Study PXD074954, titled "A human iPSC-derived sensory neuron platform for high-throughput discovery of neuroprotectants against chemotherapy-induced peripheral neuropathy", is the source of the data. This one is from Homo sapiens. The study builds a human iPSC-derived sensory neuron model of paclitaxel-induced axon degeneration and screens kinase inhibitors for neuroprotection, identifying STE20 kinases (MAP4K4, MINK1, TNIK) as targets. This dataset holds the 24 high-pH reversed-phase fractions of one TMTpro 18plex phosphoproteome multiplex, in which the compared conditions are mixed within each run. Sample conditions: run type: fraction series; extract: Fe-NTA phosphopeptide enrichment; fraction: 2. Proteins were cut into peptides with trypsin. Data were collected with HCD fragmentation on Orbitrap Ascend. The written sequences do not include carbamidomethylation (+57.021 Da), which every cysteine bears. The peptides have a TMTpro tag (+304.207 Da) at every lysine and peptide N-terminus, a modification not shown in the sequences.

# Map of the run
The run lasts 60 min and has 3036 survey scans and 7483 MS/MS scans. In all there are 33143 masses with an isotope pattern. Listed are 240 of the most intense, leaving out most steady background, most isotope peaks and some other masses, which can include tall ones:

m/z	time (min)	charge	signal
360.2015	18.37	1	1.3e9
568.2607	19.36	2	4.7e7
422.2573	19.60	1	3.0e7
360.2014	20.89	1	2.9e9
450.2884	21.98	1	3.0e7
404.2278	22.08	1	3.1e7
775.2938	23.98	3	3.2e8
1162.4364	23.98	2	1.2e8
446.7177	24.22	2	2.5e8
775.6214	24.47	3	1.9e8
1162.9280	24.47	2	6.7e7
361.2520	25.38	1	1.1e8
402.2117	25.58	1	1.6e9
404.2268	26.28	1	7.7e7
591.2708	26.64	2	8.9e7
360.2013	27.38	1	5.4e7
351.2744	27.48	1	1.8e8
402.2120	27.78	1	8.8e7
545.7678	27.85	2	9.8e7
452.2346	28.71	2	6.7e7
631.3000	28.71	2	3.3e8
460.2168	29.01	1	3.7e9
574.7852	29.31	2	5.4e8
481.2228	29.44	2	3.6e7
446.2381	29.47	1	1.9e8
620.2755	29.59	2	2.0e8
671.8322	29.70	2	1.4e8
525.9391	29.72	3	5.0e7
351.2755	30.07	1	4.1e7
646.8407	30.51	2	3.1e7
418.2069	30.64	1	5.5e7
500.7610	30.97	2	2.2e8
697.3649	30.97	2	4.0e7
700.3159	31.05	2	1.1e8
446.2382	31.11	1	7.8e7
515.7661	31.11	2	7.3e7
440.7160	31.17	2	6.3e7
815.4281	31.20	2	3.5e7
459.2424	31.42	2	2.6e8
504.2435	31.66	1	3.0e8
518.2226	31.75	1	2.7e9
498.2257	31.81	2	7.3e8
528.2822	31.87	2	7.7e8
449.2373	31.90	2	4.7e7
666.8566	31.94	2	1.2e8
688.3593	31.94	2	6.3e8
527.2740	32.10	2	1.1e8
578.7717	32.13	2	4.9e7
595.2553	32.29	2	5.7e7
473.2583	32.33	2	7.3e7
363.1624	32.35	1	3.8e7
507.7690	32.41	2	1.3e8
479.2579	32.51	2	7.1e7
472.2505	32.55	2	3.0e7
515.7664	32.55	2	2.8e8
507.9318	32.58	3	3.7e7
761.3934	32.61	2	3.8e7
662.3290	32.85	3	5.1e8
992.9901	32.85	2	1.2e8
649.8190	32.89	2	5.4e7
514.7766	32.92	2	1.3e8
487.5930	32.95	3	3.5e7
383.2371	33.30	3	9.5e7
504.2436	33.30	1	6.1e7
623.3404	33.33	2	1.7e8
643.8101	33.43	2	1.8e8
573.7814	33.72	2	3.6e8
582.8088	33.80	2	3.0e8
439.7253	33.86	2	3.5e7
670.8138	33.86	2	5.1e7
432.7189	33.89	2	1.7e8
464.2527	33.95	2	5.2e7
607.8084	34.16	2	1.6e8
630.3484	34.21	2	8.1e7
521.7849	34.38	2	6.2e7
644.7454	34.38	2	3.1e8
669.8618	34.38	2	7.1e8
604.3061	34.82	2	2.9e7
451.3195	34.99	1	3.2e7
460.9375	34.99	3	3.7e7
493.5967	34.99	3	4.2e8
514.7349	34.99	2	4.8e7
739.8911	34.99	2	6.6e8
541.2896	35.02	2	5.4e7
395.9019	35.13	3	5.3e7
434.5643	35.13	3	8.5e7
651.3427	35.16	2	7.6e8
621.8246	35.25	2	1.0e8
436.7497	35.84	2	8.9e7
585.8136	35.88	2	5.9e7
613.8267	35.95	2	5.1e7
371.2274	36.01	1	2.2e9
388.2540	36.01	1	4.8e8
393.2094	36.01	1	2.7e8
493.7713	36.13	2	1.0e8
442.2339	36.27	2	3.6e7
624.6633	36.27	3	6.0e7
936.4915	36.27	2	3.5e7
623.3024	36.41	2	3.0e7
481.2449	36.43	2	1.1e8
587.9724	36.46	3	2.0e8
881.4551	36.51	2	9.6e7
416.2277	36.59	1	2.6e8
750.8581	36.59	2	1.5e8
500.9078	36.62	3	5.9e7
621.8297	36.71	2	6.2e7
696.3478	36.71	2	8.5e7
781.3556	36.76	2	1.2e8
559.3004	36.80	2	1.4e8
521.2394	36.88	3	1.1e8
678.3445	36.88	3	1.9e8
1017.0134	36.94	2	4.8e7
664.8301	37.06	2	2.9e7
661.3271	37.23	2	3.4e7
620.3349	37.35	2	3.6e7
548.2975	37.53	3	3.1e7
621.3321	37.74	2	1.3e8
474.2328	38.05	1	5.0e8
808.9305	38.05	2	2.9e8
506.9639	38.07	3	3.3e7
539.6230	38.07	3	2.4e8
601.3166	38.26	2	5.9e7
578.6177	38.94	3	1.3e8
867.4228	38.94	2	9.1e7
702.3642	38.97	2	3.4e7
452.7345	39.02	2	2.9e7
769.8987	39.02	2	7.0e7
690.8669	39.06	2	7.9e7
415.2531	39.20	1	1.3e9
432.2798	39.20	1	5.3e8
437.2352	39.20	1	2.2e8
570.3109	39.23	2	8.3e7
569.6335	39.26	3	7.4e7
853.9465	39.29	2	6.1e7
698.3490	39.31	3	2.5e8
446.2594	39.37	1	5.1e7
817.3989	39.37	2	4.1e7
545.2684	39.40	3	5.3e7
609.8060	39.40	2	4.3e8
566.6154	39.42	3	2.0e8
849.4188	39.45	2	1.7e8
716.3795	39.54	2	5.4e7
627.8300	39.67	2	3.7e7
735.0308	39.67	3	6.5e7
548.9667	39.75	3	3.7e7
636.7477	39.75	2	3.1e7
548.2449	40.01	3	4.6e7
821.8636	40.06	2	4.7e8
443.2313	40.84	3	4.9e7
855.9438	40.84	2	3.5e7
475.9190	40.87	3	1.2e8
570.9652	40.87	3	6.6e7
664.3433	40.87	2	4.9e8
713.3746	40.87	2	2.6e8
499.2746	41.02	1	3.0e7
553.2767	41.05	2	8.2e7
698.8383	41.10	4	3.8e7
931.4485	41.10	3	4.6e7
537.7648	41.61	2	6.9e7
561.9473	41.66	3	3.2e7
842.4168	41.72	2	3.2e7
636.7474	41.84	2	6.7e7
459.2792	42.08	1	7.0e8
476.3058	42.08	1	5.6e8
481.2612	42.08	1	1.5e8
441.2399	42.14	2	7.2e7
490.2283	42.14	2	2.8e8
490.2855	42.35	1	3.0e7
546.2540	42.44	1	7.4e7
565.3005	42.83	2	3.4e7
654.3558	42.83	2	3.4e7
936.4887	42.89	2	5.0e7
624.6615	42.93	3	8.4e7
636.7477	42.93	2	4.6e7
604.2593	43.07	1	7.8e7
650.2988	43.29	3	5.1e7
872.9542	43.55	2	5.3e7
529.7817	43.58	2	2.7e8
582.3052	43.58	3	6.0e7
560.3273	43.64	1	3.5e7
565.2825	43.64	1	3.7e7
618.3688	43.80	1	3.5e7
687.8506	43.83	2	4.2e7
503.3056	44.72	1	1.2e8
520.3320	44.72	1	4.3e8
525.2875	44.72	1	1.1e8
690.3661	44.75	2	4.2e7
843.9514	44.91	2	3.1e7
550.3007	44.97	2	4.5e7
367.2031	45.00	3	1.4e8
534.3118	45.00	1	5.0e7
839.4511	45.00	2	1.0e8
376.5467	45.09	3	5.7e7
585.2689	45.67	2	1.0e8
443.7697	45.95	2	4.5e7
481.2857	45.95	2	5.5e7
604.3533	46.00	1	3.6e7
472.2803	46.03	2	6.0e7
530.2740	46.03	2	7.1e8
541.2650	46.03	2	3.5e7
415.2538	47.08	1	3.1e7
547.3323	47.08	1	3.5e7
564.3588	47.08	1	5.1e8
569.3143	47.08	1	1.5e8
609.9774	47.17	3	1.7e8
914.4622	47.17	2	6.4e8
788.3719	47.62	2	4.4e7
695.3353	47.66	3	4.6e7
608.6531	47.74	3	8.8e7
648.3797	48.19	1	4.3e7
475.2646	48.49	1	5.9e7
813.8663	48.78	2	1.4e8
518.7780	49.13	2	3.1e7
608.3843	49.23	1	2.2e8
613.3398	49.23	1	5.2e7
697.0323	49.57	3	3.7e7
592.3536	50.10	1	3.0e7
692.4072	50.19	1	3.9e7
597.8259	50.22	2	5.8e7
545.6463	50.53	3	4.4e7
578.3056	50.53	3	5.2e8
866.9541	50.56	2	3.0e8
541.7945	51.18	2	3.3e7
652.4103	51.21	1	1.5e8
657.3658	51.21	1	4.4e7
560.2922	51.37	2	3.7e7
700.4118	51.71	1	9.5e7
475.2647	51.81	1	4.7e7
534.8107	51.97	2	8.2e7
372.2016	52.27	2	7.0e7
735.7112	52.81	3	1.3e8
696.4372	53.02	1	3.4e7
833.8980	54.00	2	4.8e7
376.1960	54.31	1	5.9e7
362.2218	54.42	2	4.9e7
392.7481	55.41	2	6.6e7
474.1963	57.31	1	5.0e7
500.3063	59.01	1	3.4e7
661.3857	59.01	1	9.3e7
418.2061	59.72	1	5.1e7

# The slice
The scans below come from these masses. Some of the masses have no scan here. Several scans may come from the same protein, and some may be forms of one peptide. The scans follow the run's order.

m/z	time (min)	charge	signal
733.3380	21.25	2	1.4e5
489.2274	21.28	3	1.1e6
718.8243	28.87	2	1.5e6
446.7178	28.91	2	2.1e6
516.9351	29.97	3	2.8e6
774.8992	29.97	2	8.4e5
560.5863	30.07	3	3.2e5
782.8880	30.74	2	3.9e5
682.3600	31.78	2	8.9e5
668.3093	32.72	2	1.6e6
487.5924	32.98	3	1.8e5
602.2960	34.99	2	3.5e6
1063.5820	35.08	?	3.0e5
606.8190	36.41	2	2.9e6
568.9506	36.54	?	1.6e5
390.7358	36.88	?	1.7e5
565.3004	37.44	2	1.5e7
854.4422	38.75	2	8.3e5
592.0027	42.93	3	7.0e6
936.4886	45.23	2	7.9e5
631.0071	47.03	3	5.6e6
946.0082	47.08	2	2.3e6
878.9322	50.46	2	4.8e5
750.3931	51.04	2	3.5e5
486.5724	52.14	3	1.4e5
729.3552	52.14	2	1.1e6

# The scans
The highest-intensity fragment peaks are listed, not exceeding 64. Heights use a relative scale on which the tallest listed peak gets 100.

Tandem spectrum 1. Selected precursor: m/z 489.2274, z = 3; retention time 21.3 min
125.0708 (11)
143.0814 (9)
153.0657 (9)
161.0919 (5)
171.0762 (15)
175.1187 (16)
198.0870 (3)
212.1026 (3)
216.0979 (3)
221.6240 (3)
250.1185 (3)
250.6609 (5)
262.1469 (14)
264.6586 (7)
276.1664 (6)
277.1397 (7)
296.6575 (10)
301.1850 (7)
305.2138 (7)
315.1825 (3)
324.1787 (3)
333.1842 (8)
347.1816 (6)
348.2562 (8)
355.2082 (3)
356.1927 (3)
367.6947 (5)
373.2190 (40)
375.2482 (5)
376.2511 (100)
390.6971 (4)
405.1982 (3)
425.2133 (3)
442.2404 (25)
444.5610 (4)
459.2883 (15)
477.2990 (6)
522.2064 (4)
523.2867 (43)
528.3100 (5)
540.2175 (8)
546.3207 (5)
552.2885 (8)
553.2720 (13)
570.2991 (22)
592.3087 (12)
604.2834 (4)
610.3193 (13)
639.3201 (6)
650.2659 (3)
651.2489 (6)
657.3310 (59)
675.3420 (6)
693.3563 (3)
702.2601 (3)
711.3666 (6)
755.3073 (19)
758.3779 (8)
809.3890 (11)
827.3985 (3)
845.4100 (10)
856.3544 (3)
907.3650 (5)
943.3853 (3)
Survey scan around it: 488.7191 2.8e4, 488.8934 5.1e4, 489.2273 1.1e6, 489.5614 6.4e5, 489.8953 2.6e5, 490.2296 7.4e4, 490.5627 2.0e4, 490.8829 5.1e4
Ion assignments: 175.1187 = y1 +R, 276.1664 = y2 +T, 373.2190 = y3 +P, 540.2175 = y4 +S[Phospho], 755.3073 = y6 +SQ, 856.3544 = y7 +T, 943.3853 = y8 +S, 376.2511 = b1 +A, 523.2867 = b2 +M[Oxidation], 610.3193 = b3 +S, 711.3666 = b4 +T, 355.2082 = y3-H2O, 356.1927 = y3-NH3, 442.2404 = y4-H3PO4, 522.2064 = y4-H2O, 221.6240 = y4-H3PO4 2+, 570.2991 = y5-H3PO4, 650.2659 = y5-H2O, 651.2489 = y5-NH3, 657.3310 = y6-H3PO4, 758.3779 = y7-H3PO4, 845.4100 = y8-H3PO4, 459.2883 = b2-CH4SO, 546.3207 = b3-CH4SO, 592.3087 = b3-H2O, 693.3563 = b4-H2O, 348.2562 = a1, 198.0870 = SQ-H2O internal, 216.0979 = SQ internal, 305.2138 = intact tag
Matches: {"AM[Oxidation]STSQS[Phospho]PTR": "99%"}
From: Zinc finger protein with KRAB and SCAN domains 8 (ZKSCAN8, Q15776)

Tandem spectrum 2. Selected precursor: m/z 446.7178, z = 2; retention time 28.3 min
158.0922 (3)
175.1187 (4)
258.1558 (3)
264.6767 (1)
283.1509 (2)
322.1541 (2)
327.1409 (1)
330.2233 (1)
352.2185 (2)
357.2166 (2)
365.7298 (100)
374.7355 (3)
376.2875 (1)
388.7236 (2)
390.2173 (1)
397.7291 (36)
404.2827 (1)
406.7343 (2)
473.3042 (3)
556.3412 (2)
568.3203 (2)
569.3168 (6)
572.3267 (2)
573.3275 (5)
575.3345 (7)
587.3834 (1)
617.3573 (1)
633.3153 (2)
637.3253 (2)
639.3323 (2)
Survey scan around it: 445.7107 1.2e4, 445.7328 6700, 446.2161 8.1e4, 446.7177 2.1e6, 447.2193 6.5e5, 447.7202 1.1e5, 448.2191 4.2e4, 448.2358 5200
Ion assignments: nothing assigned
Matches: unknown

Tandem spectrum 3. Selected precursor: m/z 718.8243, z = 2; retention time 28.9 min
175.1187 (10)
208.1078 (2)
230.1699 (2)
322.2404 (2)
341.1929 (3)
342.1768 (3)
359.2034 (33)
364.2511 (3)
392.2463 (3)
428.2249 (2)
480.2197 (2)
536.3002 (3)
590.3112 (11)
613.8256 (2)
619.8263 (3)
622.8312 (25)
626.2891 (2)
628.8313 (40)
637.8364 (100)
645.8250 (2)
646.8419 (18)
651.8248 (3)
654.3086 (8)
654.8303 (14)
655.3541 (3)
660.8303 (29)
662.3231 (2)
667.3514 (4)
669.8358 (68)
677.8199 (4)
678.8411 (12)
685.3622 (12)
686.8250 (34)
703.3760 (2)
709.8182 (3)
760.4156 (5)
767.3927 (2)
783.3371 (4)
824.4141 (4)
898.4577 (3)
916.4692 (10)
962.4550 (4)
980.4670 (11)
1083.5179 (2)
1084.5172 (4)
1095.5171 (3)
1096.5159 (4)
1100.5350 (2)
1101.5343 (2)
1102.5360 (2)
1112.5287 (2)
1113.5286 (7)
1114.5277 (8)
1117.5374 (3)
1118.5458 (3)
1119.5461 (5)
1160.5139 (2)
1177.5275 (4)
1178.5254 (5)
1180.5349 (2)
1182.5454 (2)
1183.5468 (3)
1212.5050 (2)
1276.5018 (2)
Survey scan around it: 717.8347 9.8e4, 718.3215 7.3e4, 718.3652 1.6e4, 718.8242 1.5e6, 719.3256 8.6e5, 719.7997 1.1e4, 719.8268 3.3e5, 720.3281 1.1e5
Ion assignments: 175.1187 = y1 +R, 359.2034 = y3 +PS, 783.3371 = y7, 392.2463 = b1 +S, 654.3086 = b3 +M[Oxidation]D, 767.3927 = b4 +L, 824.4141 = b5 +G, 341.1929 = y3-H2O, 342.1768 = y3-NH3, 428.2249 = y4-H3PO4, 685.3622 = y7-H3PO4, 590.3112 = b3-CH4SO, 760.4156 = b5-CH4SO, 980.4670 = b7-H3PO4, 364.2511 = a1, 669.8358 = prec-H3PO4 2+, 686.8250 = prec-CH4SO 2+, 709.8182 = prec-H2O 2+
Matches: {"SM[Oxidation]DLGSS[Phospho]PSR": "95%"}
From: Isoform 5 of Partitioning defective 3 homolog (PARD3, Q8TEW0-5)

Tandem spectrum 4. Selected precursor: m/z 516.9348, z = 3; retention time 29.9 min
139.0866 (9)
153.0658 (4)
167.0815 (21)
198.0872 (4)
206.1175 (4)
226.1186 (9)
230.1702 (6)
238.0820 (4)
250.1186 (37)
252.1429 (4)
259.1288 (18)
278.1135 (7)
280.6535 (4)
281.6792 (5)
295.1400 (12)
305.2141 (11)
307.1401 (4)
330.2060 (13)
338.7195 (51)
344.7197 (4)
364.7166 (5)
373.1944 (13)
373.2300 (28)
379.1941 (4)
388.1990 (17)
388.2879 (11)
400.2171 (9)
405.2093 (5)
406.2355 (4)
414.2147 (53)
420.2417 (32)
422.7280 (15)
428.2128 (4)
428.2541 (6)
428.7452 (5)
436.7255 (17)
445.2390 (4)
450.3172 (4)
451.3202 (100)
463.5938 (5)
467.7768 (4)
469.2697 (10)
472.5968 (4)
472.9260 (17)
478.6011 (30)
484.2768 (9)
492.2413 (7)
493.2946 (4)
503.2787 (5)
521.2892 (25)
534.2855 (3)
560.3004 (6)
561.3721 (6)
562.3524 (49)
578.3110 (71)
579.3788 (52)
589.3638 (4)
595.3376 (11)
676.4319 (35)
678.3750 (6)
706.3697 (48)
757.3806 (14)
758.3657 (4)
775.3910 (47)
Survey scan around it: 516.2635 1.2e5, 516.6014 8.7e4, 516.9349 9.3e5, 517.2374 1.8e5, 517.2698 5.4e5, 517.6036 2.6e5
Ion assignments: 451.3202 = y1 +K, 579.3788 = y2 +Q, 676.4319 = y3 +P, 338.7195 = y3 2+, 420.2417 = b1 +D, 521.2892 = b2 +T, 578.3110 = b3 +G, 706.3697 = b4 +Q, 561.3721 = y2-H2O, 562.3524 = y2-NH3, 281.6792 = y2-NH3 2+, 330.2060 = y3-NH3 2+, 373.2300 = y4-H3PO4 2+, 503.2787 = b2-H2O, 560.3004 = b3-H2O, 775.3910 = b5-H3PO4, 493.2946 = a2, 678.3750 = a4, 484.2768 = prec-H3PO4 3+, 226.1186 = PQ internal, 305.2141 = intact tag
Matches: {"DTGQS[Phospho]PQK": "99%"}
From: Signal-induced proliferation-associated 1-like protein 3 (SIPA1L3, O60292)

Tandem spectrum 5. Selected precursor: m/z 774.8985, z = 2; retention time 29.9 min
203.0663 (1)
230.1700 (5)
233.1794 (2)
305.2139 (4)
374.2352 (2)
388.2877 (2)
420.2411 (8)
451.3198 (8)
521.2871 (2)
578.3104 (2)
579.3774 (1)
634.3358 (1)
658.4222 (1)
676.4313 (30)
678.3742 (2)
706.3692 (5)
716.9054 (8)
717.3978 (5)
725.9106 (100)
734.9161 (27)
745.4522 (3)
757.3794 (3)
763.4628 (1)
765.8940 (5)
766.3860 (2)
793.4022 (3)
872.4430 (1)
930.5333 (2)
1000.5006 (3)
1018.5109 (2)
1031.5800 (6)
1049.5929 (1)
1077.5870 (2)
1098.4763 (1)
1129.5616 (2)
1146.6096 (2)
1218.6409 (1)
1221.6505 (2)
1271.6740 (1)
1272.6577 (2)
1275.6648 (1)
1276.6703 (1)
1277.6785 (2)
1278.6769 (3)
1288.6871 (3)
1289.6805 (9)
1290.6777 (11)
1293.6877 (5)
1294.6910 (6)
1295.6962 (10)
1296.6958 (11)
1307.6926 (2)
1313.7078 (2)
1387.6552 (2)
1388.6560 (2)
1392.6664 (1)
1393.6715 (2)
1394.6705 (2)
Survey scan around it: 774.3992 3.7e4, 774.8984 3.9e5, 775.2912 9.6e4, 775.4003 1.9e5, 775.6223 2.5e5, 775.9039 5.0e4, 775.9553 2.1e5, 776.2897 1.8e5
Same neutral mass as scan 4, in a different charge state and at about the same time. Shared peaks include scan 4's b1, b2, b3, b4, y1, y2 and y3.
Ion assignments: 451.3198 = y1 +K, 579.3774 = y2 +Q, 676.4313 = y3 +P, 1129.5616 = y7, 420.2411 = b1 +D, 521.2871 = b2 +T, 578.3104 = b3 +G, 706.3692 = b4 +Q, 1098.4763 = b7 +S[Phospho]PQ, 658.4222 = y3-H2O, 745.4522 = y4-H3PO4, 930.5333 = y6-H3PO4, 1031.5800 = y7-H3PO4, 872.4430 = b6-H3PO4, 1000.5006 = b7-H3PO4, 678.3742 = a4, 725.9106 = prec-H3PO4 2+, 765.8940 = prec-H2O 2+, 766.3860 = prec-NH3 2+, 305.2139 = intact tag
Matches: {"DTGQS[Phospho]PQK": "99%"}
From: Signal-induced proliferation-associated 1-like protein 3 (SIPA1L3, O60292)

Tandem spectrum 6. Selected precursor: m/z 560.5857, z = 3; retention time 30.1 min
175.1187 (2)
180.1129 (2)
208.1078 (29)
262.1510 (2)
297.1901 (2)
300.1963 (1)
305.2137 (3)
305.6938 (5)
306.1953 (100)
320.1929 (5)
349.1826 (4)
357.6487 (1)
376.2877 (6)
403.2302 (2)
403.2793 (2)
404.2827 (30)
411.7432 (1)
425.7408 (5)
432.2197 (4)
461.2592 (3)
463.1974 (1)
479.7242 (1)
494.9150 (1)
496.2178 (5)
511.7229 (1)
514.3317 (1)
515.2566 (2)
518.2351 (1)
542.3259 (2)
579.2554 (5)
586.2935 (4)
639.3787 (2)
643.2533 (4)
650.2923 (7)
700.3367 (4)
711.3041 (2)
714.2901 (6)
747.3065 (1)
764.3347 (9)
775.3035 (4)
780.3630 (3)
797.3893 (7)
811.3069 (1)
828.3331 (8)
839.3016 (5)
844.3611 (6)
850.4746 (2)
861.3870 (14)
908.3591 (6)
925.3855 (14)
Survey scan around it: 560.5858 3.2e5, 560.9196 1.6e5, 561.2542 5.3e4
Ion assignments: 175.1187 = y1 +R, 262.1510 = y2 +S, 349.1826 = y3 +S, 496.2178 = y4 +M[Oxidation], 643.2533 = y5 +M[Oxidation], 714.2901 = y6 +A, 357.6487 = y6 2+, 828.3331 = y7 +N, 925.3855 = y8 +P, 463.1974 = y8 2+, 511.7229 = y9 2+ +P, 404.2827 = b1 +V, 432.2197 = y4-CH4SO, 579.2554 = y5-CH4SO, 650.2923 = y6-CH4SO, 764.3347 = y7-CH4SO, 811.3069 = y7-NH3, 861.3870 = y8-CH4SO, 908.3591 = y8-NH3, 479.7242 = y9-CH4SO 2+, 376.2877 = a1, 305.2137 = intact tag
Matches: {"VSS[Phospho]PPNAM[Oxidation]M[Oxidation]SSR": "80%", "VS[Phospho]SPPNAM[Oxidation]M[Oxidation]SSR": "15%"}
The peaks do not settle the modification site.
From: Nuclear receptor coactivator 3 (NCOA3, Q9Y6Q9)

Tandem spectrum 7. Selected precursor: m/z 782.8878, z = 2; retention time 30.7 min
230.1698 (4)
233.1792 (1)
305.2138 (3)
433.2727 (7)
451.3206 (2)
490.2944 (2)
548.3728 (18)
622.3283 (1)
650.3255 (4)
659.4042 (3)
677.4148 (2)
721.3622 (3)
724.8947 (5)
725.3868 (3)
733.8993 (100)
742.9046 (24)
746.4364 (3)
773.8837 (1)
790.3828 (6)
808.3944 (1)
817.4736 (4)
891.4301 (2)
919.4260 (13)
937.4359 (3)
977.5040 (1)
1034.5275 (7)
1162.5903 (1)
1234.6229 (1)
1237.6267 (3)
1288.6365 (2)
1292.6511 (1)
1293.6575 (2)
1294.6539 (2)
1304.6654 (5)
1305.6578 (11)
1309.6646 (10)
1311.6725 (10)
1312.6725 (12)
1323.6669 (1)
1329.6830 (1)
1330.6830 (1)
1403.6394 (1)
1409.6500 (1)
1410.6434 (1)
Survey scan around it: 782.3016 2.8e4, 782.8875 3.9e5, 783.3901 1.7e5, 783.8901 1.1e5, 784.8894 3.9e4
Ion assignments: 451.3206 = y1 +K, 548.3728 = y2 +P, 677.4148 = y3 +E, 433.2727 = b1 +Q, 490.2944 = b2 +G, 650.3255 = b3 +C, 721.3622 = b4 +A, 659.4042 = y3-H2O, 746.4364 = y4-H3PO4, 817.4736 = y5-H3PO4, 977.5040 = y6-H3PO4, 1034.5275 = y7-H3PO4, 790.3828 = b5-H3PO4, 919.4260 = b6-H3PO4, 622.3283 = a3, 733.8993 = prec-H3PO4 2+, 773.8837 = prec-H2O 2+, 305.2138 = intact tag
Matches: {"QGCAS[Phospho]EPK": "99%"}
From: Transcription factor HIVEP2 (HIVEP2, P31629)

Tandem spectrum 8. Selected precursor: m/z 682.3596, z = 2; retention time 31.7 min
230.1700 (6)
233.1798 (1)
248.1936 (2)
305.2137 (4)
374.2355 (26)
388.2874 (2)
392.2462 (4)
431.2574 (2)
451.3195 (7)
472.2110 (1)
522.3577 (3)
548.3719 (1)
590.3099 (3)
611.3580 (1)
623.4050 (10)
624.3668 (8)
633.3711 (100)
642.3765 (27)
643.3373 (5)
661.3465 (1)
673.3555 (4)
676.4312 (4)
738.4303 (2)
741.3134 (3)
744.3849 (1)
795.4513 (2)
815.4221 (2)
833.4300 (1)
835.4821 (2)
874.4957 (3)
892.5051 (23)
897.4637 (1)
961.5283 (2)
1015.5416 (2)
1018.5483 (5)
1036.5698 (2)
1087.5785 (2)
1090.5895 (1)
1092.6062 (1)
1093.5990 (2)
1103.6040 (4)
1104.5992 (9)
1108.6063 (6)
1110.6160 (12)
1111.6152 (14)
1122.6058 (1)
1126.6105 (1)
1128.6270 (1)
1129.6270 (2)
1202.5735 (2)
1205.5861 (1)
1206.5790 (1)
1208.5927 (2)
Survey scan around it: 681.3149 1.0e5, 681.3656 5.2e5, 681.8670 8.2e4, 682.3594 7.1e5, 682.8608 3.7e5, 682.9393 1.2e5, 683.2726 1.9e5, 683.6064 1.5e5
Ion assignments: 451.3195 = y1 +K, 522.3577 = y2 +A, 623.4050 = y3 +T, 738.4303 = y4 +D, 795.4513 = y5 +G, 892.5051 = y6 +P, 472.2110 = b1 +S[Phospho], 741.3134 = b4 +PGD, 874.4957 = y6-H2O, 643.3373 = b4-H3PO4, 744.3849 = b5-H3PO4, 815.4221 = b6-H3PO4, 633.3711 = prec-H3PO4 2+, 673.3555 = prec-H2O 2+, 305.2137 = intact tag
Matches: {"S[Phospho]PGDTAK": "99%"}
From: Peroxisomal biogenesis factor 19 (PEX19, P40855)

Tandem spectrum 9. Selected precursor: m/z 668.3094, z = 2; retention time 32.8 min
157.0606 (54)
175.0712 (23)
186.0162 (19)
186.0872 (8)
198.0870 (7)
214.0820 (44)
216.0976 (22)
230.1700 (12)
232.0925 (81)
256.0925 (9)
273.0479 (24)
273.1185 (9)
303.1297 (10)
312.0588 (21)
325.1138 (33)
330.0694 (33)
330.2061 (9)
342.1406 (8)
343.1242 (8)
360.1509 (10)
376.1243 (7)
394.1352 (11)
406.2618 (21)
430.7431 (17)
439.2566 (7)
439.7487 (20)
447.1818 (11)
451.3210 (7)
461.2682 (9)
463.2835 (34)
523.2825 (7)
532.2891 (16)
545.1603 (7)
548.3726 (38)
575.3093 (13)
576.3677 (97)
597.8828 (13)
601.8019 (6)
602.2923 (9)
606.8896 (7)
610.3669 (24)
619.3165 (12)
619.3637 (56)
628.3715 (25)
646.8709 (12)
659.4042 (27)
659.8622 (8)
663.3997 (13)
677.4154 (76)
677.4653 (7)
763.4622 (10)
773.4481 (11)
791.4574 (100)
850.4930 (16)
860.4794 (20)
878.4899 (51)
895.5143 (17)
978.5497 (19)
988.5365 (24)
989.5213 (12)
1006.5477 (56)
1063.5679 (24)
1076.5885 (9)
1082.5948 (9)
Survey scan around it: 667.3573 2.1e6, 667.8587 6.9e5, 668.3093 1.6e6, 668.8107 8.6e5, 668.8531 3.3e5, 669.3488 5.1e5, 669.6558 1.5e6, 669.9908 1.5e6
Ion assignments: 186.0162 = y1 +S[Phospho], 273.0479 = y2 +S, 330.0694 = y3 +G, 545.1603 = y5 +SQ, 406.2618 = b1 +T, 463.2835 = b2 +G, 576.3677 = b3 +L, 677.4154 = b4 +T, 791.4574 = b5 +N, 878.4899 = b6 +S, 1006.5477 = b7 +Q, 1063.5679 = b8 +G, 175.0712 = y2-H3PO4, 232.0925 = y3-H3PO4, 312.0588 = y3-H2O, 360.1509 = y4-H3PO4, 447.1818 = y5-H3PO4, 659.4042 = b4-H2O, 773.4481 = b5-H2O, 860.4794 = b6-H2O, 988.5365 = b7-H2O, 989.5213 = b7-NH3, 548.3726 = a3, 763.4622 = a5, 850.4930 = a6, 978.5497 = a7, 619.3165 = prec-H3PO4 2+, 186.0872 = QG internal, 198.0870 = TN-H2O internal, 216.0976 = TN internal, 273.1185 = SQG internal, 303.1297 = TNS internal
Matches: {"TGLTNSQGSS[Phospho]": "70%", "TGLTNSQGS[Phospho]S": "25%"}
The peaks do not settle the modification site.
From: Inner nuclear membrane protein Man1 (LEMD3, Q9Y2U8)

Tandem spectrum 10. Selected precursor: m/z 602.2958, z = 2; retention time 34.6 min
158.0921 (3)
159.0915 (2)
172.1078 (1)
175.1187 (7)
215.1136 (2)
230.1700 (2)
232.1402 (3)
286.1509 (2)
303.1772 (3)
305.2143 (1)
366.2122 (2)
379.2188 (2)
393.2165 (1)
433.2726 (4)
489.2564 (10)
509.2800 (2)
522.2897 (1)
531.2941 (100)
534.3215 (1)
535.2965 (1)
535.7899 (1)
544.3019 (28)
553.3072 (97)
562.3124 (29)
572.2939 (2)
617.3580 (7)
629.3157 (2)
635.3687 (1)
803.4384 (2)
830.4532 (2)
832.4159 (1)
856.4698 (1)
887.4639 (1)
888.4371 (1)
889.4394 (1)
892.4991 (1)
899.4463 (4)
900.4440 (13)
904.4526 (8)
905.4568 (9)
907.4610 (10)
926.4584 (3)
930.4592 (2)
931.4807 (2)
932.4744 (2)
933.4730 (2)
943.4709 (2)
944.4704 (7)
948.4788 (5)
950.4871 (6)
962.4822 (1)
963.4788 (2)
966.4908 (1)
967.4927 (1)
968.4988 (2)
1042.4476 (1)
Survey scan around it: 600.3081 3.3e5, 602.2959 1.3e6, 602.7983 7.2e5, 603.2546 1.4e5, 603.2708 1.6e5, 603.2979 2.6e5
Ion assignments: 175.1187 = y1 +R, 232.1402 = y2 +G, 303.1772 = y3 +A, 489.2564 = y4 +W, 433.2726 = b1 +Q, 534.3215 = b2 +T, 158.0921 = y1-NH3, 215.1136 = y2-NH3, 286.1509 = y3-NH3, 572.2939 = y5-H3PO4, 617.3580 = b3-H3PO4, 803.4384 = b4-H3PO4, 553.3072 = prec-H3PO4 2+, 159.0915 = immonium W, 305.2143 = intact tag
Matches: {"QTT[Phospho]WAGR": "98%"}
From: DENN domain-containing protein 4B (DENND4B, O75064)

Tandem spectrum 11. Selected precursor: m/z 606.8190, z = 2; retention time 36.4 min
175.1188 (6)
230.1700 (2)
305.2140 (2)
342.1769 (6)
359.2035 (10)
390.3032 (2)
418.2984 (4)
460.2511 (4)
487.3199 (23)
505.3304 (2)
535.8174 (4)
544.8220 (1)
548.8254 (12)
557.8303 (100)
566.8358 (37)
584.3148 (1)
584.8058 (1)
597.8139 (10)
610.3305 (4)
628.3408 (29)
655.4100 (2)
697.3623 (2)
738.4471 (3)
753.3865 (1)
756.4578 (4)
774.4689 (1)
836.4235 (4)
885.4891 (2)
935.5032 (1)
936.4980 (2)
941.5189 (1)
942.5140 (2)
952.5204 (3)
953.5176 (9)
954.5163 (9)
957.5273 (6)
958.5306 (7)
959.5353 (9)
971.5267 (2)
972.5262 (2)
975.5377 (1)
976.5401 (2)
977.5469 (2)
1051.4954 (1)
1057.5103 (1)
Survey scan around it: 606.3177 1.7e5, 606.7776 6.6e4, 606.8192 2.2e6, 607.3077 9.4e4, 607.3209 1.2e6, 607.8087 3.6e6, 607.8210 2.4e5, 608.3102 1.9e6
Ion assignments: 175.1188 = y1 +R, 359.2035 = y3 +PS, 460.2511 = y4 +T, 628.3408 = y6 +PA, 418.2984 = b1 +L, 753.3865 = b4 +S[Phospho]PA, 342.1769 = y3-NH3, 610.3305 = y6-H2O, 697.3623 = y7-H3PO4, 487.3199 = b2-H3PO4, 655.4100 = b4-H3PO4, 756.4578 = b5-H3PO4, 836.4235 = b5-H2O, 390.3032 = a1, 557.8303 = prec-H3PO4 2+, 597.8139 = prec-H2O 2+, 305.2140 = intact tag
Matches: {"LS[Phospho]PATPSR": "99%"}
From: ATPase MORC2 (MORC2, Q9Y6X9)

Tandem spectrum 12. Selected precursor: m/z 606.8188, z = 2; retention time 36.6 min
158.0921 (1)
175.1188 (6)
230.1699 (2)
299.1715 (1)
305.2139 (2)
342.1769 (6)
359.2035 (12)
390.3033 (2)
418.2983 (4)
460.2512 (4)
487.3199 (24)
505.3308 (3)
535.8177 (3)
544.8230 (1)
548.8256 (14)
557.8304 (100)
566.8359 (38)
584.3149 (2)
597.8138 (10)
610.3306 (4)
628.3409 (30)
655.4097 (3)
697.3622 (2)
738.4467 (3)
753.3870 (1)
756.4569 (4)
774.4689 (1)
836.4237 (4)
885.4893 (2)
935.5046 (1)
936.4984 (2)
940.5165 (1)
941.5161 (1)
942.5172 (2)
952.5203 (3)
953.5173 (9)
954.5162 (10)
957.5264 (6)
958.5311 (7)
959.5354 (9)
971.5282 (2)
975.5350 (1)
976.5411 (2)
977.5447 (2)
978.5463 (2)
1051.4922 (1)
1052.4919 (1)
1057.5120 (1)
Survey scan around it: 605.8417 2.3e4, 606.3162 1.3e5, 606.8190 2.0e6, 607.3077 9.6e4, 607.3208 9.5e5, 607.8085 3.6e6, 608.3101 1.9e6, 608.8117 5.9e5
The same precursor as scan 11 and at about the same time. The peaks in common include scan 11's b1, b4, y1, y3, y4 and y6.
Ion assignments: 175.1188 = y1 +R, 359.2035 = y3 +PS, 460.2512 = y4 +T, 628.3409 = y6 +PA, 418.2983 = b1 +L, 753.3870 = b4 +S[Phospho]PA, 158.0921 = y1-NH3, 342.1769 = y3-NH3, 610.3306 = y6-H2O, 697.3622 = y7-H3PO4, 487.3199 = b2-H3PO4, 655.4097 = b4-H3PO4, 756.4569 = b5-H3PO4, 836.4237 = b5-H2O, 390.3033 = a1, 557.8304 = prec-H3PO4 2+, 597.8138 = prec-H2O 2+, 305.2139 = intact tag
Matches: {"LS[Phospho]PATPSR": "99%"}
From: ATPase MORC2 (MORC2, Q9Y6X9)

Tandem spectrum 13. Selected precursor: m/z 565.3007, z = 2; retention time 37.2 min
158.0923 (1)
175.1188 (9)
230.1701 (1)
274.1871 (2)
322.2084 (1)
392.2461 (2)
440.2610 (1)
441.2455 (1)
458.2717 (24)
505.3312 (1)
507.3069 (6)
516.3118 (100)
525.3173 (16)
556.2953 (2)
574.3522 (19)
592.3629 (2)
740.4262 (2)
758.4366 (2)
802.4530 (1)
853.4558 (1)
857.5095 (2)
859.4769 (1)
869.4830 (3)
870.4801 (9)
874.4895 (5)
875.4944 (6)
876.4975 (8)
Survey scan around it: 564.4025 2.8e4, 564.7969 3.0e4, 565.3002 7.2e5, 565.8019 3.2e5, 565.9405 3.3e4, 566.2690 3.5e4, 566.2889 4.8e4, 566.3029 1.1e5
Ion assignments: 175.1188 = y1 +R, 274.1871 = y2 +V, 458.2717 = y4 +PS, 392.2461 = b1 +S, 505.3312 = b2 +L, 158.0923 = y1-NH3, 440.2610 = y4-H2O, 441.2455 = y4-NH3, 574.3522 = b3-H3PO4, 758.4366 = b5-H3PO4, 857.5095 = b6-H3PO4, 516.3118 = prec-H3PO4 2+, 556.2953 = prec-H2O 2+
Matches: {"SLS[Phospho]PSVR": "95%"}
From: Rho guanine nucleotide exchange factor 17 (ARHGEF17, Q96PE2)

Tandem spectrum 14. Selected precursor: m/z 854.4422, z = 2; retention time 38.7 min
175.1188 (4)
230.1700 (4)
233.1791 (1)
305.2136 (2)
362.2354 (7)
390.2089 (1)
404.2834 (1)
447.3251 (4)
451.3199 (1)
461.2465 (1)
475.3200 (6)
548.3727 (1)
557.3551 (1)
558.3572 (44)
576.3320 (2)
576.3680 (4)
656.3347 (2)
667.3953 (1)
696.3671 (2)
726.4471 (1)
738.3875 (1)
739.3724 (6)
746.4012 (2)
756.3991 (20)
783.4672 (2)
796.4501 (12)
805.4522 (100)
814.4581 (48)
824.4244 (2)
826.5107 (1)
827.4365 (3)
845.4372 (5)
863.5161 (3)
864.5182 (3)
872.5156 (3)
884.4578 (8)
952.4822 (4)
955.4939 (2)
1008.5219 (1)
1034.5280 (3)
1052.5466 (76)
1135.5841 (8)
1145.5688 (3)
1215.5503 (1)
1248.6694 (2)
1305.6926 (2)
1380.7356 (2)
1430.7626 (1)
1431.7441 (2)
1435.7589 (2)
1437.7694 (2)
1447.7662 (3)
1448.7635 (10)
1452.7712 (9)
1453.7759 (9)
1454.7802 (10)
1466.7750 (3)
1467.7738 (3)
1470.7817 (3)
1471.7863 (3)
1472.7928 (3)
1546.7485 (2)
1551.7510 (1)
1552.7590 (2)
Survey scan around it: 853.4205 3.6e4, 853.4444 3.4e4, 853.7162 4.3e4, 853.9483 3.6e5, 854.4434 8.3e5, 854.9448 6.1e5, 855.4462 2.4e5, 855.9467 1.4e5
Ion assignments: 175.1188 = y1 +R, 390.2089 = y4 +SGA, 461.2465 = y5 +A, 756.3991 = y8 +PPT, 827.4365 = y9 +A, 884.4578 = y10 +G, 955.4939 = y11 +A, 1052.5466 = y12 +P, 362.2354 = b1 +G, 475.3200 = b2 +L, 656.3347 = b3 +T[Phospho], 824.4244 = b5 +PA, 952.4822 = b7 +GA, 738.3875 = y8-H2O, 739.3724 = y8-NH3, 1034.5280 = y12-H2O, 1135.5841 = y13-H3PO4, 1215.5503 = y13-H2O, 1248.6694 = y14-H3PO4, 558.3572 = b3-H3PO4, 726.4471 = b5-H3PO4, 783.4672 = b6-H3PO4, 447.3251 = a2, 805.4522 = prec-H3PO4 2+, 845.4372 = prec-H2O 2+, 305.2136 = intact tag
Matches: {"GLT[Phospho]PAGAPPTASGAR": "99%"}
From: Paraneoplastic antigen-like protein 8B (PNMA8B, Q9ULN7)

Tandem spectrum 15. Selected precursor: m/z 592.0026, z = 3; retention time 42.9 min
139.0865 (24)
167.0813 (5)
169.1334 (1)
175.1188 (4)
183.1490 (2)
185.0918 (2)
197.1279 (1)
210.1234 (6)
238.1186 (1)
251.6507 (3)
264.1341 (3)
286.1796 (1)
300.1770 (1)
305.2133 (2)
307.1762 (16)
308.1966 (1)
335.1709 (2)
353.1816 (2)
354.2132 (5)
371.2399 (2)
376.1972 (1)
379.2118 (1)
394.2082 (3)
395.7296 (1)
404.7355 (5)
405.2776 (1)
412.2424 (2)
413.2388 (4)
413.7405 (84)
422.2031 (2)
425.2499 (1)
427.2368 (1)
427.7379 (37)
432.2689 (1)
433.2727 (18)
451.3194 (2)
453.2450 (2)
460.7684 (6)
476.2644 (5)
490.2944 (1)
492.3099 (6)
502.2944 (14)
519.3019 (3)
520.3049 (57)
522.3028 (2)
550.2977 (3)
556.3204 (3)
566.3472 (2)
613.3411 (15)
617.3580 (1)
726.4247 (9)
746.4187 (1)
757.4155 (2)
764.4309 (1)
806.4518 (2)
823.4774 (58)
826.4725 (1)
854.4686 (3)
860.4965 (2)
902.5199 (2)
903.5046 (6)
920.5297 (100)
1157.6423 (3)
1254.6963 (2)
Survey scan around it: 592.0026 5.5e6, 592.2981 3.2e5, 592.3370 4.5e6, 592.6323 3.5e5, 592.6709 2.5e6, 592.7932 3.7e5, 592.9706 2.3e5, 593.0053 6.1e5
Ion assignments: 175.1188 = y1 +R, 371.2399 = y3 +PV, 556.3204 = y6 +GGA, 613.3411 = y7 +G, 307.1762 = y7 2+, 726.4247 = y8 +L, 823.4774 = y9 +P, 412.2424 = y9 2+, 920.5297 = y10 +P, 460.7684 = y10 2+, 1157.6423 = y13 +AS[Dehydrated]P, 1254.6963 = y14 +P, 433.2727 = b1 +Q, 520.3049 = b2 +S, 617.3580 = b3 +P, 757.4155 = b5 +AS[Dehydrated], 854.4686 = b6 +P, 354.2132 = y3-NH3, 425.2499 = y4-NH3, 806.4518 = y9-NH3, 903.5046 = y10-NH3, 502.2944 = b2-H2O, 405.2776 = a1, 492.3099 = a2, 826.4725 = a6, 139.0865 = S[Dehydrated]P-CO internal, 167.0813 = S[Dehydrated]P internal, 169.1334 = PV-CO internal, 185.0918 = SP internal, 197.1279 = PV internal, 238.1186 = PAS[Dehydrated] internal, 264.1341 = S[Dehydrated]PP internal, 308.1966 = PPL internal, 335.1709 = PAS[Dehydrated]P internal, 453.2450 = PLGGGA internal, 305.2133 = intact tag
Matches: {"QSPAS[Dehydrated]PPPLGGGAPVR": "85%"}
From: Protein scribble homolog (SCRIB, Q14160)

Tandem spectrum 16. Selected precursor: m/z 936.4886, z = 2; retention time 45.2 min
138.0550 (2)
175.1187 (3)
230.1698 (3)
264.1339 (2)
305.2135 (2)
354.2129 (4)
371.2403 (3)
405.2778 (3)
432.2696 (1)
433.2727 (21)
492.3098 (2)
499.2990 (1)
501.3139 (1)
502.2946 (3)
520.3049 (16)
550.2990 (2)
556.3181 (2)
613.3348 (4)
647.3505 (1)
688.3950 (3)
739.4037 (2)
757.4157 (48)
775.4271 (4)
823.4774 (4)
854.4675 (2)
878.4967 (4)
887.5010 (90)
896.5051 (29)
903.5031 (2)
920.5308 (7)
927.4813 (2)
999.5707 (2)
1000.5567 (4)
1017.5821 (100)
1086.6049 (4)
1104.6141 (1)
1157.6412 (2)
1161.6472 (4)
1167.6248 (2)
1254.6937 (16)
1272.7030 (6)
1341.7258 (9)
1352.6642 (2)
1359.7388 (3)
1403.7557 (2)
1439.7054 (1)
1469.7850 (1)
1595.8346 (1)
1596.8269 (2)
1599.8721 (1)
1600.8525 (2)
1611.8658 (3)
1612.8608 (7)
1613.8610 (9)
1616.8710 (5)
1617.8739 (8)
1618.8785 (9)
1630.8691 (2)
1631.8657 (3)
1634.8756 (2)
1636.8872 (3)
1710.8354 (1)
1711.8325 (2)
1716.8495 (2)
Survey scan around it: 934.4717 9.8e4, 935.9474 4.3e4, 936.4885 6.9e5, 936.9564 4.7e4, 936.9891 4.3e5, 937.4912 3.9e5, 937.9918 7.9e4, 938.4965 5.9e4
Relative to scan 15, this peptide measures about 97.98 Da heavier. Shared peaks include that scan's b1, b2, y1, y3, y6, y9 and y10. Shifted by that mass: scan 15's y14 to 1352.6642.
Ion assignments: 175.1187 = y1 +R, 371.2403 = y3 +PV, 499.2990 = y5 +GA, 556.3181 = y6 +G, 823.4774 = y9 +PLG, 920.5308 = y10 +P, 1017.5821 = y11 +P, 1352.6642 = y14 +PAS[Phospho], 1439.7054 = y15 +S, 433.2727 = b1 +Q, 520.3049 = b2 +S, 688.3950 = b4 +PA, 354.2129 = y3-NH3, 903.5031 = y10-NH3, 1000.5567 = y11-NH3, 1086.6049 = y12-H3PO4, 1157.6412 = y13-H3PO4, 1254.6937 = y14-H3PO4, 1341.7258 = y15-H3PO4, 502.2946 = b2-H2O, 757.4157 = b5-H3PO4, 854.4675 = b6-H3PO4, 1161.6472 = b9-H3PO4, 1403.7557 = b13-H3PO4, 1599.8721 = b15-H3PO4, 405.2778 = a1, 492.3098 = a2, 887.5010 = prec-H3PO4 2+, 927.4813 = prec-H2O 2+, 305.2135 = intact tag
Matches: {"QSPAS[Phospho]PPPLGGGAPVR": "99%"}
From: Protein scribble homolog (SCRIB, Q14160)

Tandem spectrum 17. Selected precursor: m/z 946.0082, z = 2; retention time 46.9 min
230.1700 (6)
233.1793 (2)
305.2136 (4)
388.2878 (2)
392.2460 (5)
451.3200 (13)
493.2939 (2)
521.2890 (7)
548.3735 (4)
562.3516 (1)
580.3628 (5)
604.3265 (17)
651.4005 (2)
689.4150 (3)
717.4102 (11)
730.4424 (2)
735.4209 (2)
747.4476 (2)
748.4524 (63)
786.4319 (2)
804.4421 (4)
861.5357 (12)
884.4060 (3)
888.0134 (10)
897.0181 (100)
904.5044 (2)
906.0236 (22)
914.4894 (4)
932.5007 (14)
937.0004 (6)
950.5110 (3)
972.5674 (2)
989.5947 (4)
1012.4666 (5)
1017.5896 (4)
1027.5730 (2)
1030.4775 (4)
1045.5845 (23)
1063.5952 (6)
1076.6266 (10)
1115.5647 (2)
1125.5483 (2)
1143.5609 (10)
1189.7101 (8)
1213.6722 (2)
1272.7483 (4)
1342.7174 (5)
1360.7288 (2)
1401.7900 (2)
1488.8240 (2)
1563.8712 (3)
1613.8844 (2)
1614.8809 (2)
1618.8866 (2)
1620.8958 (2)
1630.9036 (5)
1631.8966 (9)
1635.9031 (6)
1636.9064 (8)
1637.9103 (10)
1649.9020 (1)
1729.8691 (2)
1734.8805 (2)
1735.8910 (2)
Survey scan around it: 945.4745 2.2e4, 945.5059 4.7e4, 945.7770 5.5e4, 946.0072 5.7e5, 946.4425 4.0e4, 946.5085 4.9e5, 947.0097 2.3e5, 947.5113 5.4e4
Ion assignments: 451.3200 = y1 +K, 580.3628 = y2 +E, 651.4005 = y3 +A, 748.4524 = y4 +P, 861.5357 = y5 +L, 989.5947 = y6 +Q, 1076.6266 = y7 +S, 1189.7101 = y8 +L, 392.2460 = b1 +S, 521.2890 = b2 +E, 1030.4775 = b6, 1143.5609 = b7 +L, 562.3516 = y2-H2O, 730.4424 = y4-H2O, 972.5674 = y6-NH3, 1272.7483 = y9-H3PO4, 1401.7900 = y10-H3PO4, 604.3265 = b3-H3PO4, 717.4102 = b4-H3PO4, 804.4421 = b5-H3PO4, 884.4060 = b5-H2O, 932.5007 = b6-H3PO4, 1012.4666 = b6-H2O, 1045.5845 = b7-H3PO4, 1125.5483 = b7-H2O, 1213.6722 = b9-H3PO4, 1342.7174 = b10-H3PO4, 493.2939 = a2, 1115.5647 = a7, 897.0181 = prec-H3PO4 2+, 937.0004 = prec-H2O 2+, 305.2136 = intact tag
Matches: {"SET[Phospho]LSQLPAEK": "99%"}
From: Transcription factor HIVEP2 (HIVEP2, P31629)

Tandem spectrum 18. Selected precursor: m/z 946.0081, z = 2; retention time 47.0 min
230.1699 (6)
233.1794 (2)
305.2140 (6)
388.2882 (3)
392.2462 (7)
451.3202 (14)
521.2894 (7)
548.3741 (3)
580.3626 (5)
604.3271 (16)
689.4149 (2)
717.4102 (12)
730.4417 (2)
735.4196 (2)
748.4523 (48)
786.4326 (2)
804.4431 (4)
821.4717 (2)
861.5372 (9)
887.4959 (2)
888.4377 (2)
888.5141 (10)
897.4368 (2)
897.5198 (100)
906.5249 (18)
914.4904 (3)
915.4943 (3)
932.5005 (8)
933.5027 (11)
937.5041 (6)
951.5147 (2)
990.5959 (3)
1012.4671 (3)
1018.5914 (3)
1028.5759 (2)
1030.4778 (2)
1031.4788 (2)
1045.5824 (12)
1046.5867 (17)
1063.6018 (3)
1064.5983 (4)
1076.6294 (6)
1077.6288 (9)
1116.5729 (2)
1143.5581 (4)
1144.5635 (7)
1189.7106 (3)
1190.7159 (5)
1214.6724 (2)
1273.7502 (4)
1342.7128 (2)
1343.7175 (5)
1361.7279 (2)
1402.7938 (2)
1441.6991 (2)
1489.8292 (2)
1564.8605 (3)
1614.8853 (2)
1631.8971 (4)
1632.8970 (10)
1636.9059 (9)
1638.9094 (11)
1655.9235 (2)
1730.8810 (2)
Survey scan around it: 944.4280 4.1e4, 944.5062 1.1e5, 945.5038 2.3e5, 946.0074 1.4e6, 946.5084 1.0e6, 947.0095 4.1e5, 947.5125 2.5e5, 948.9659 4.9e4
Same precursor as scan 17 and at about the same time. Shared peaks include that scan's b6, b7, y1, y2, y4, y5, y7 and y8.
Ion assignments: 451.3202 = y1 +K, 580.3626 = y2 +E, 748.4523 = y4 +PA, 861.5372 = y5 +L, 1076.6294 = y7 +SQ, 1189.7106 = y8 +L, 392.2462 = b1 +S, 521.2894 = b2 +E, 1030.4778 = b6, 1143.5581 = b7 +L, 730.4417 = y4-H2O, 604.3271 = b3-H3PO4, 717.4102 = b4-H3PO4, 804.4431 = b5-H3PO4, 932.5005 = b6-H3PO4, 1012.4671 = b6-H2O, 1045.5824 = b7-H3PO4, 1342.7128 = b10-H3PO4, 305.2140 = intact tag, 1031.4788 = b6 isotope
Matches: {"SET[Phospho]LSQLPAEK": "99%"}
From: Transcription factor HIVEP2 (HIVEP2, P31629)

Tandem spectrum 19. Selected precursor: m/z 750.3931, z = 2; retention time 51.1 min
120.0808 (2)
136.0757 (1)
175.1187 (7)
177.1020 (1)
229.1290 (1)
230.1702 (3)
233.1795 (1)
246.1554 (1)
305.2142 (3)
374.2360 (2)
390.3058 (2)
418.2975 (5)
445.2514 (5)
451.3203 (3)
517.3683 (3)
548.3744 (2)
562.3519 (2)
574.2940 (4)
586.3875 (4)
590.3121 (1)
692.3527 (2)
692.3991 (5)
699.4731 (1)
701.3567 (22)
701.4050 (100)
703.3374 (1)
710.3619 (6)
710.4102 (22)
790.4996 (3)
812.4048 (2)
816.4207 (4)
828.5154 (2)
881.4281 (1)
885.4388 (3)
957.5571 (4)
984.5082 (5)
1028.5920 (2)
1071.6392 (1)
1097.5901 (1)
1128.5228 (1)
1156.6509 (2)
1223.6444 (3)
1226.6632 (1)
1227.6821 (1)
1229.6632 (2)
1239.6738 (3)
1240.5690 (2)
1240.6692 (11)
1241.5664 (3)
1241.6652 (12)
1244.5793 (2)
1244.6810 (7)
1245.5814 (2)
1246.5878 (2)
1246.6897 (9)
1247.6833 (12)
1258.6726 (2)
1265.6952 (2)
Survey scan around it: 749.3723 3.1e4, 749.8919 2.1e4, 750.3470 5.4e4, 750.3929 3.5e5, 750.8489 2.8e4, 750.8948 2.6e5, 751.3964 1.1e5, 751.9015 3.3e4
Ion assignments: 175.1187 = y1 +R, 246.1554 = y2 +A, 445.2514 = y4 +AQ, 574.2940 = y5 +E, 703.3374 = y6 +E, 816.4207 = y7 +L, 418.2975 = b1 +L, 517.3683 = b2 +V, 229.1290 = y2-NH3, 885.4388 = y8-H3PO4, 984.5082 = y9-H3PO4, 586.3875 = b3-H3PO4, 699.4731 = b4-H3PO4, 828.5154 = b5-H3PO4, 957.5571 = b6-H3PO4, 1028.5920 = b7-H3PO4, 1156.6509 = b8-H3PO4, 1227.6821 = b9-H3PO4, 390.3058 = a1, 701.4050 = prec-H3PO4 2+, 305.2142 = intact tag
Matches: {"LVS[Phospho]LEEAQAR": "99%"}
From: Rho GTPase-activating protein 31 (ARHGAP31, Q2M1Z3)

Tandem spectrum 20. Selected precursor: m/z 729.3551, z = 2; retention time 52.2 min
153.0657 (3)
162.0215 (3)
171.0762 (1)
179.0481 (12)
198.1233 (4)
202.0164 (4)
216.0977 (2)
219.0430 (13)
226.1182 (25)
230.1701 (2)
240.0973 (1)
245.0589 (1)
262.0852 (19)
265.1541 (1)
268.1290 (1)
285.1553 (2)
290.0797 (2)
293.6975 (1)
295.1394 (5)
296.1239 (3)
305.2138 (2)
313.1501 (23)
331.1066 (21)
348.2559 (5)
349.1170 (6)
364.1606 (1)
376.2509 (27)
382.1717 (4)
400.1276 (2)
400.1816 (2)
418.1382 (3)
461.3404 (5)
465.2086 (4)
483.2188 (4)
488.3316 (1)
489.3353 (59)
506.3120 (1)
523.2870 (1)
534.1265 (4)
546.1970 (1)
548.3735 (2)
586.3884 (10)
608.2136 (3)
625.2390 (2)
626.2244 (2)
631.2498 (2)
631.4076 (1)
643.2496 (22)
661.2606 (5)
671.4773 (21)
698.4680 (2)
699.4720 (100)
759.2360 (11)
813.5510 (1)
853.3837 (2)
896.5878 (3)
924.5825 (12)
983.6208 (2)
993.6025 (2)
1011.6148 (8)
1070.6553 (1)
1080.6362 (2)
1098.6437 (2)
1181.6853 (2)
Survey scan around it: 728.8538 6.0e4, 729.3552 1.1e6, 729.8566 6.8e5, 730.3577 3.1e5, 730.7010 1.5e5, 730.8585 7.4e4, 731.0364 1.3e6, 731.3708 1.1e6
Ion assignments: 179.0481 = y1 +C, 534.1265 = y4 +SST[Phospho], 759.2360 = y6 +PQ, 376.2509 = b1 +A, 489.3353 = b2 +L, 586.3884 = b3 +P, 699.4720 = b4 +L, 924.5825 = b6 +PQ, 1011.6148 = b7 +S, 1098.6437 = b8 +S, 262.0852 = y2-H3PO4, 349.1170 = y3-H3PO4, 661.2606 = y6-H3PO4, 993.6025 = b7-H2O, 1080.6362 = b8-H2O, 1181.6853 = b9-H3PO4, 348.2559 = a1, 461.3404 = a2, 671.4773 = a4, 896.5878 = a6, 983.6208 = a7, 1070.6553 = a8, 198.1233 = PQ-CO internal, 216.0977 = QS internal, 226.1182 = PQ internal, 295.1394 = PQS-H2O internal, 313.1501 = PQS internal, 400.1816 = PQSS internal, 523.2870 = PLPQS internal, 305.2138 = intact tag
Matches: {"ALPLPQSST[Phospho]C": "95%"}
From: Insulin-like growth factor 1 receptor (IGF1R, P08069)

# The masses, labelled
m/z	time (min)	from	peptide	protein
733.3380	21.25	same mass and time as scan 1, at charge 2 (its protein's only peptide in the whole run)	AM[Oxidation]STSQS[Phospho]PTR	ZKSCAN8 (rests on one peptide)
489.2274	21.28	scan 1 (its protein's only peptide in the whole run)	AM[Oxidation]STSQS[Phospho]PTR	ZKSCAN8 (rests on one peptide)
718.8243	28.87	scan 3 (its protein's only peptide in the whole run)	SM[Oxidation]DLGSS[Phospho]PSR	PARD3 (rests on one peptide)
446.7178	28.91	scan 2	unknown	-
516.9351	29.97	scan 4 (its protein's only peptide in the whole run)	DTGQS[Phospho]PQK	SIPA1L3 (rests on one peptide)
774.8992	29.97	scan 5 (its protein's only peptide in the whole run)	DTGQS[Phospho]PQK	SIPA1L3 (rests on one peptide)
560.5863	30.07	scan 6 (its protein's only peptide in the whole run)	VSS[Phospho]PPNAM[Oxidation]M[Oxidation]SSR (site uncertain)	NCOA3 (rests on one peptide)
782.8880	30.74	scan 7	QGCAS[Phospho]EPK	HIVEP2
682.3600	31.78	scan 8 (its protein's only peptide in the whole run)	S[Phospho]PGDTAK	PEX19 (rests on one peptide)
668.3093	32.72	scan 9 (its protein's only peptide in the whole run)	TGLTNSQGSS[Phospho] (site uncertain)	LEMD3 (rests on one peptide)
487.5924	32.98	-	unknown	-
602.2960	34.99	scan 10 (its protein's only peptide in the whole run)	QTT[Phospho]WAGR	DENND4B (rests on one peptide)
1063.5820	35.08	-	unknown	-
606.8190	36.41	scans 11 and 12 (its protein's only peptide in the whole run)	LS[Phospho]PATPSR	MORC2 (rests on one peptide)
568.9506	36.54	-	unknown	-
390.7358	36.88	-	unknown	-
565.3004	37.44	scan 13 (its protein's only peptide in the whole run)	SLS[Phospho]PSVR	ARHGEF17 (rests on one peptide)
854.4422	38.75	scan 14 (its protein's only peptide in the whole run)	GLT[Phospho]PAGAPPTASGAR	PNMA8B (rests on one peptide)
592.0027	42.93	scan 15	QSPAS[Dehydrated]PPPLGGGAPVR	SCRIB
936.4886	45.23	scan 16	QSPAS[Phospho]PPPLGGGAPVR	SCRIB
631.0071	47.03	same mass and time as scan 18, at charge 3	SET[Phospho]LSQLPAEK	HIVEP2
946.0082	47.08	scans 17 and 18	SET[Phospho]LSQLPAEK	HIVEP2
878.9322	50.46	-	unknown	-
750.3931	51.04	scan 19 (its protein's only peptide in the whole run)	LVS[Phospho]LEEAQAR	ARHGAP31 (rests on one peptide)
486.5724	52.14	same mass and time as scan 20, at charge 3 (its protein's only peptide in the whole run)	ALPLPQSST[Phospho]C	IGF1R (rests on one peptide)
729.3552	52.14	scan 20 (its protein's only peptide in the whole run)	ALPLPQSST[Phospho]C	IGF1R (rests on one peptide)

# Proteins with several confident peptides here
- Scans 7, 17 and 18: 2 peptides of Transcription factor HIVEP2 (HIVEP2, P31629). These scans cover residues 924-934 and 1498-1505 of its 2446 residues.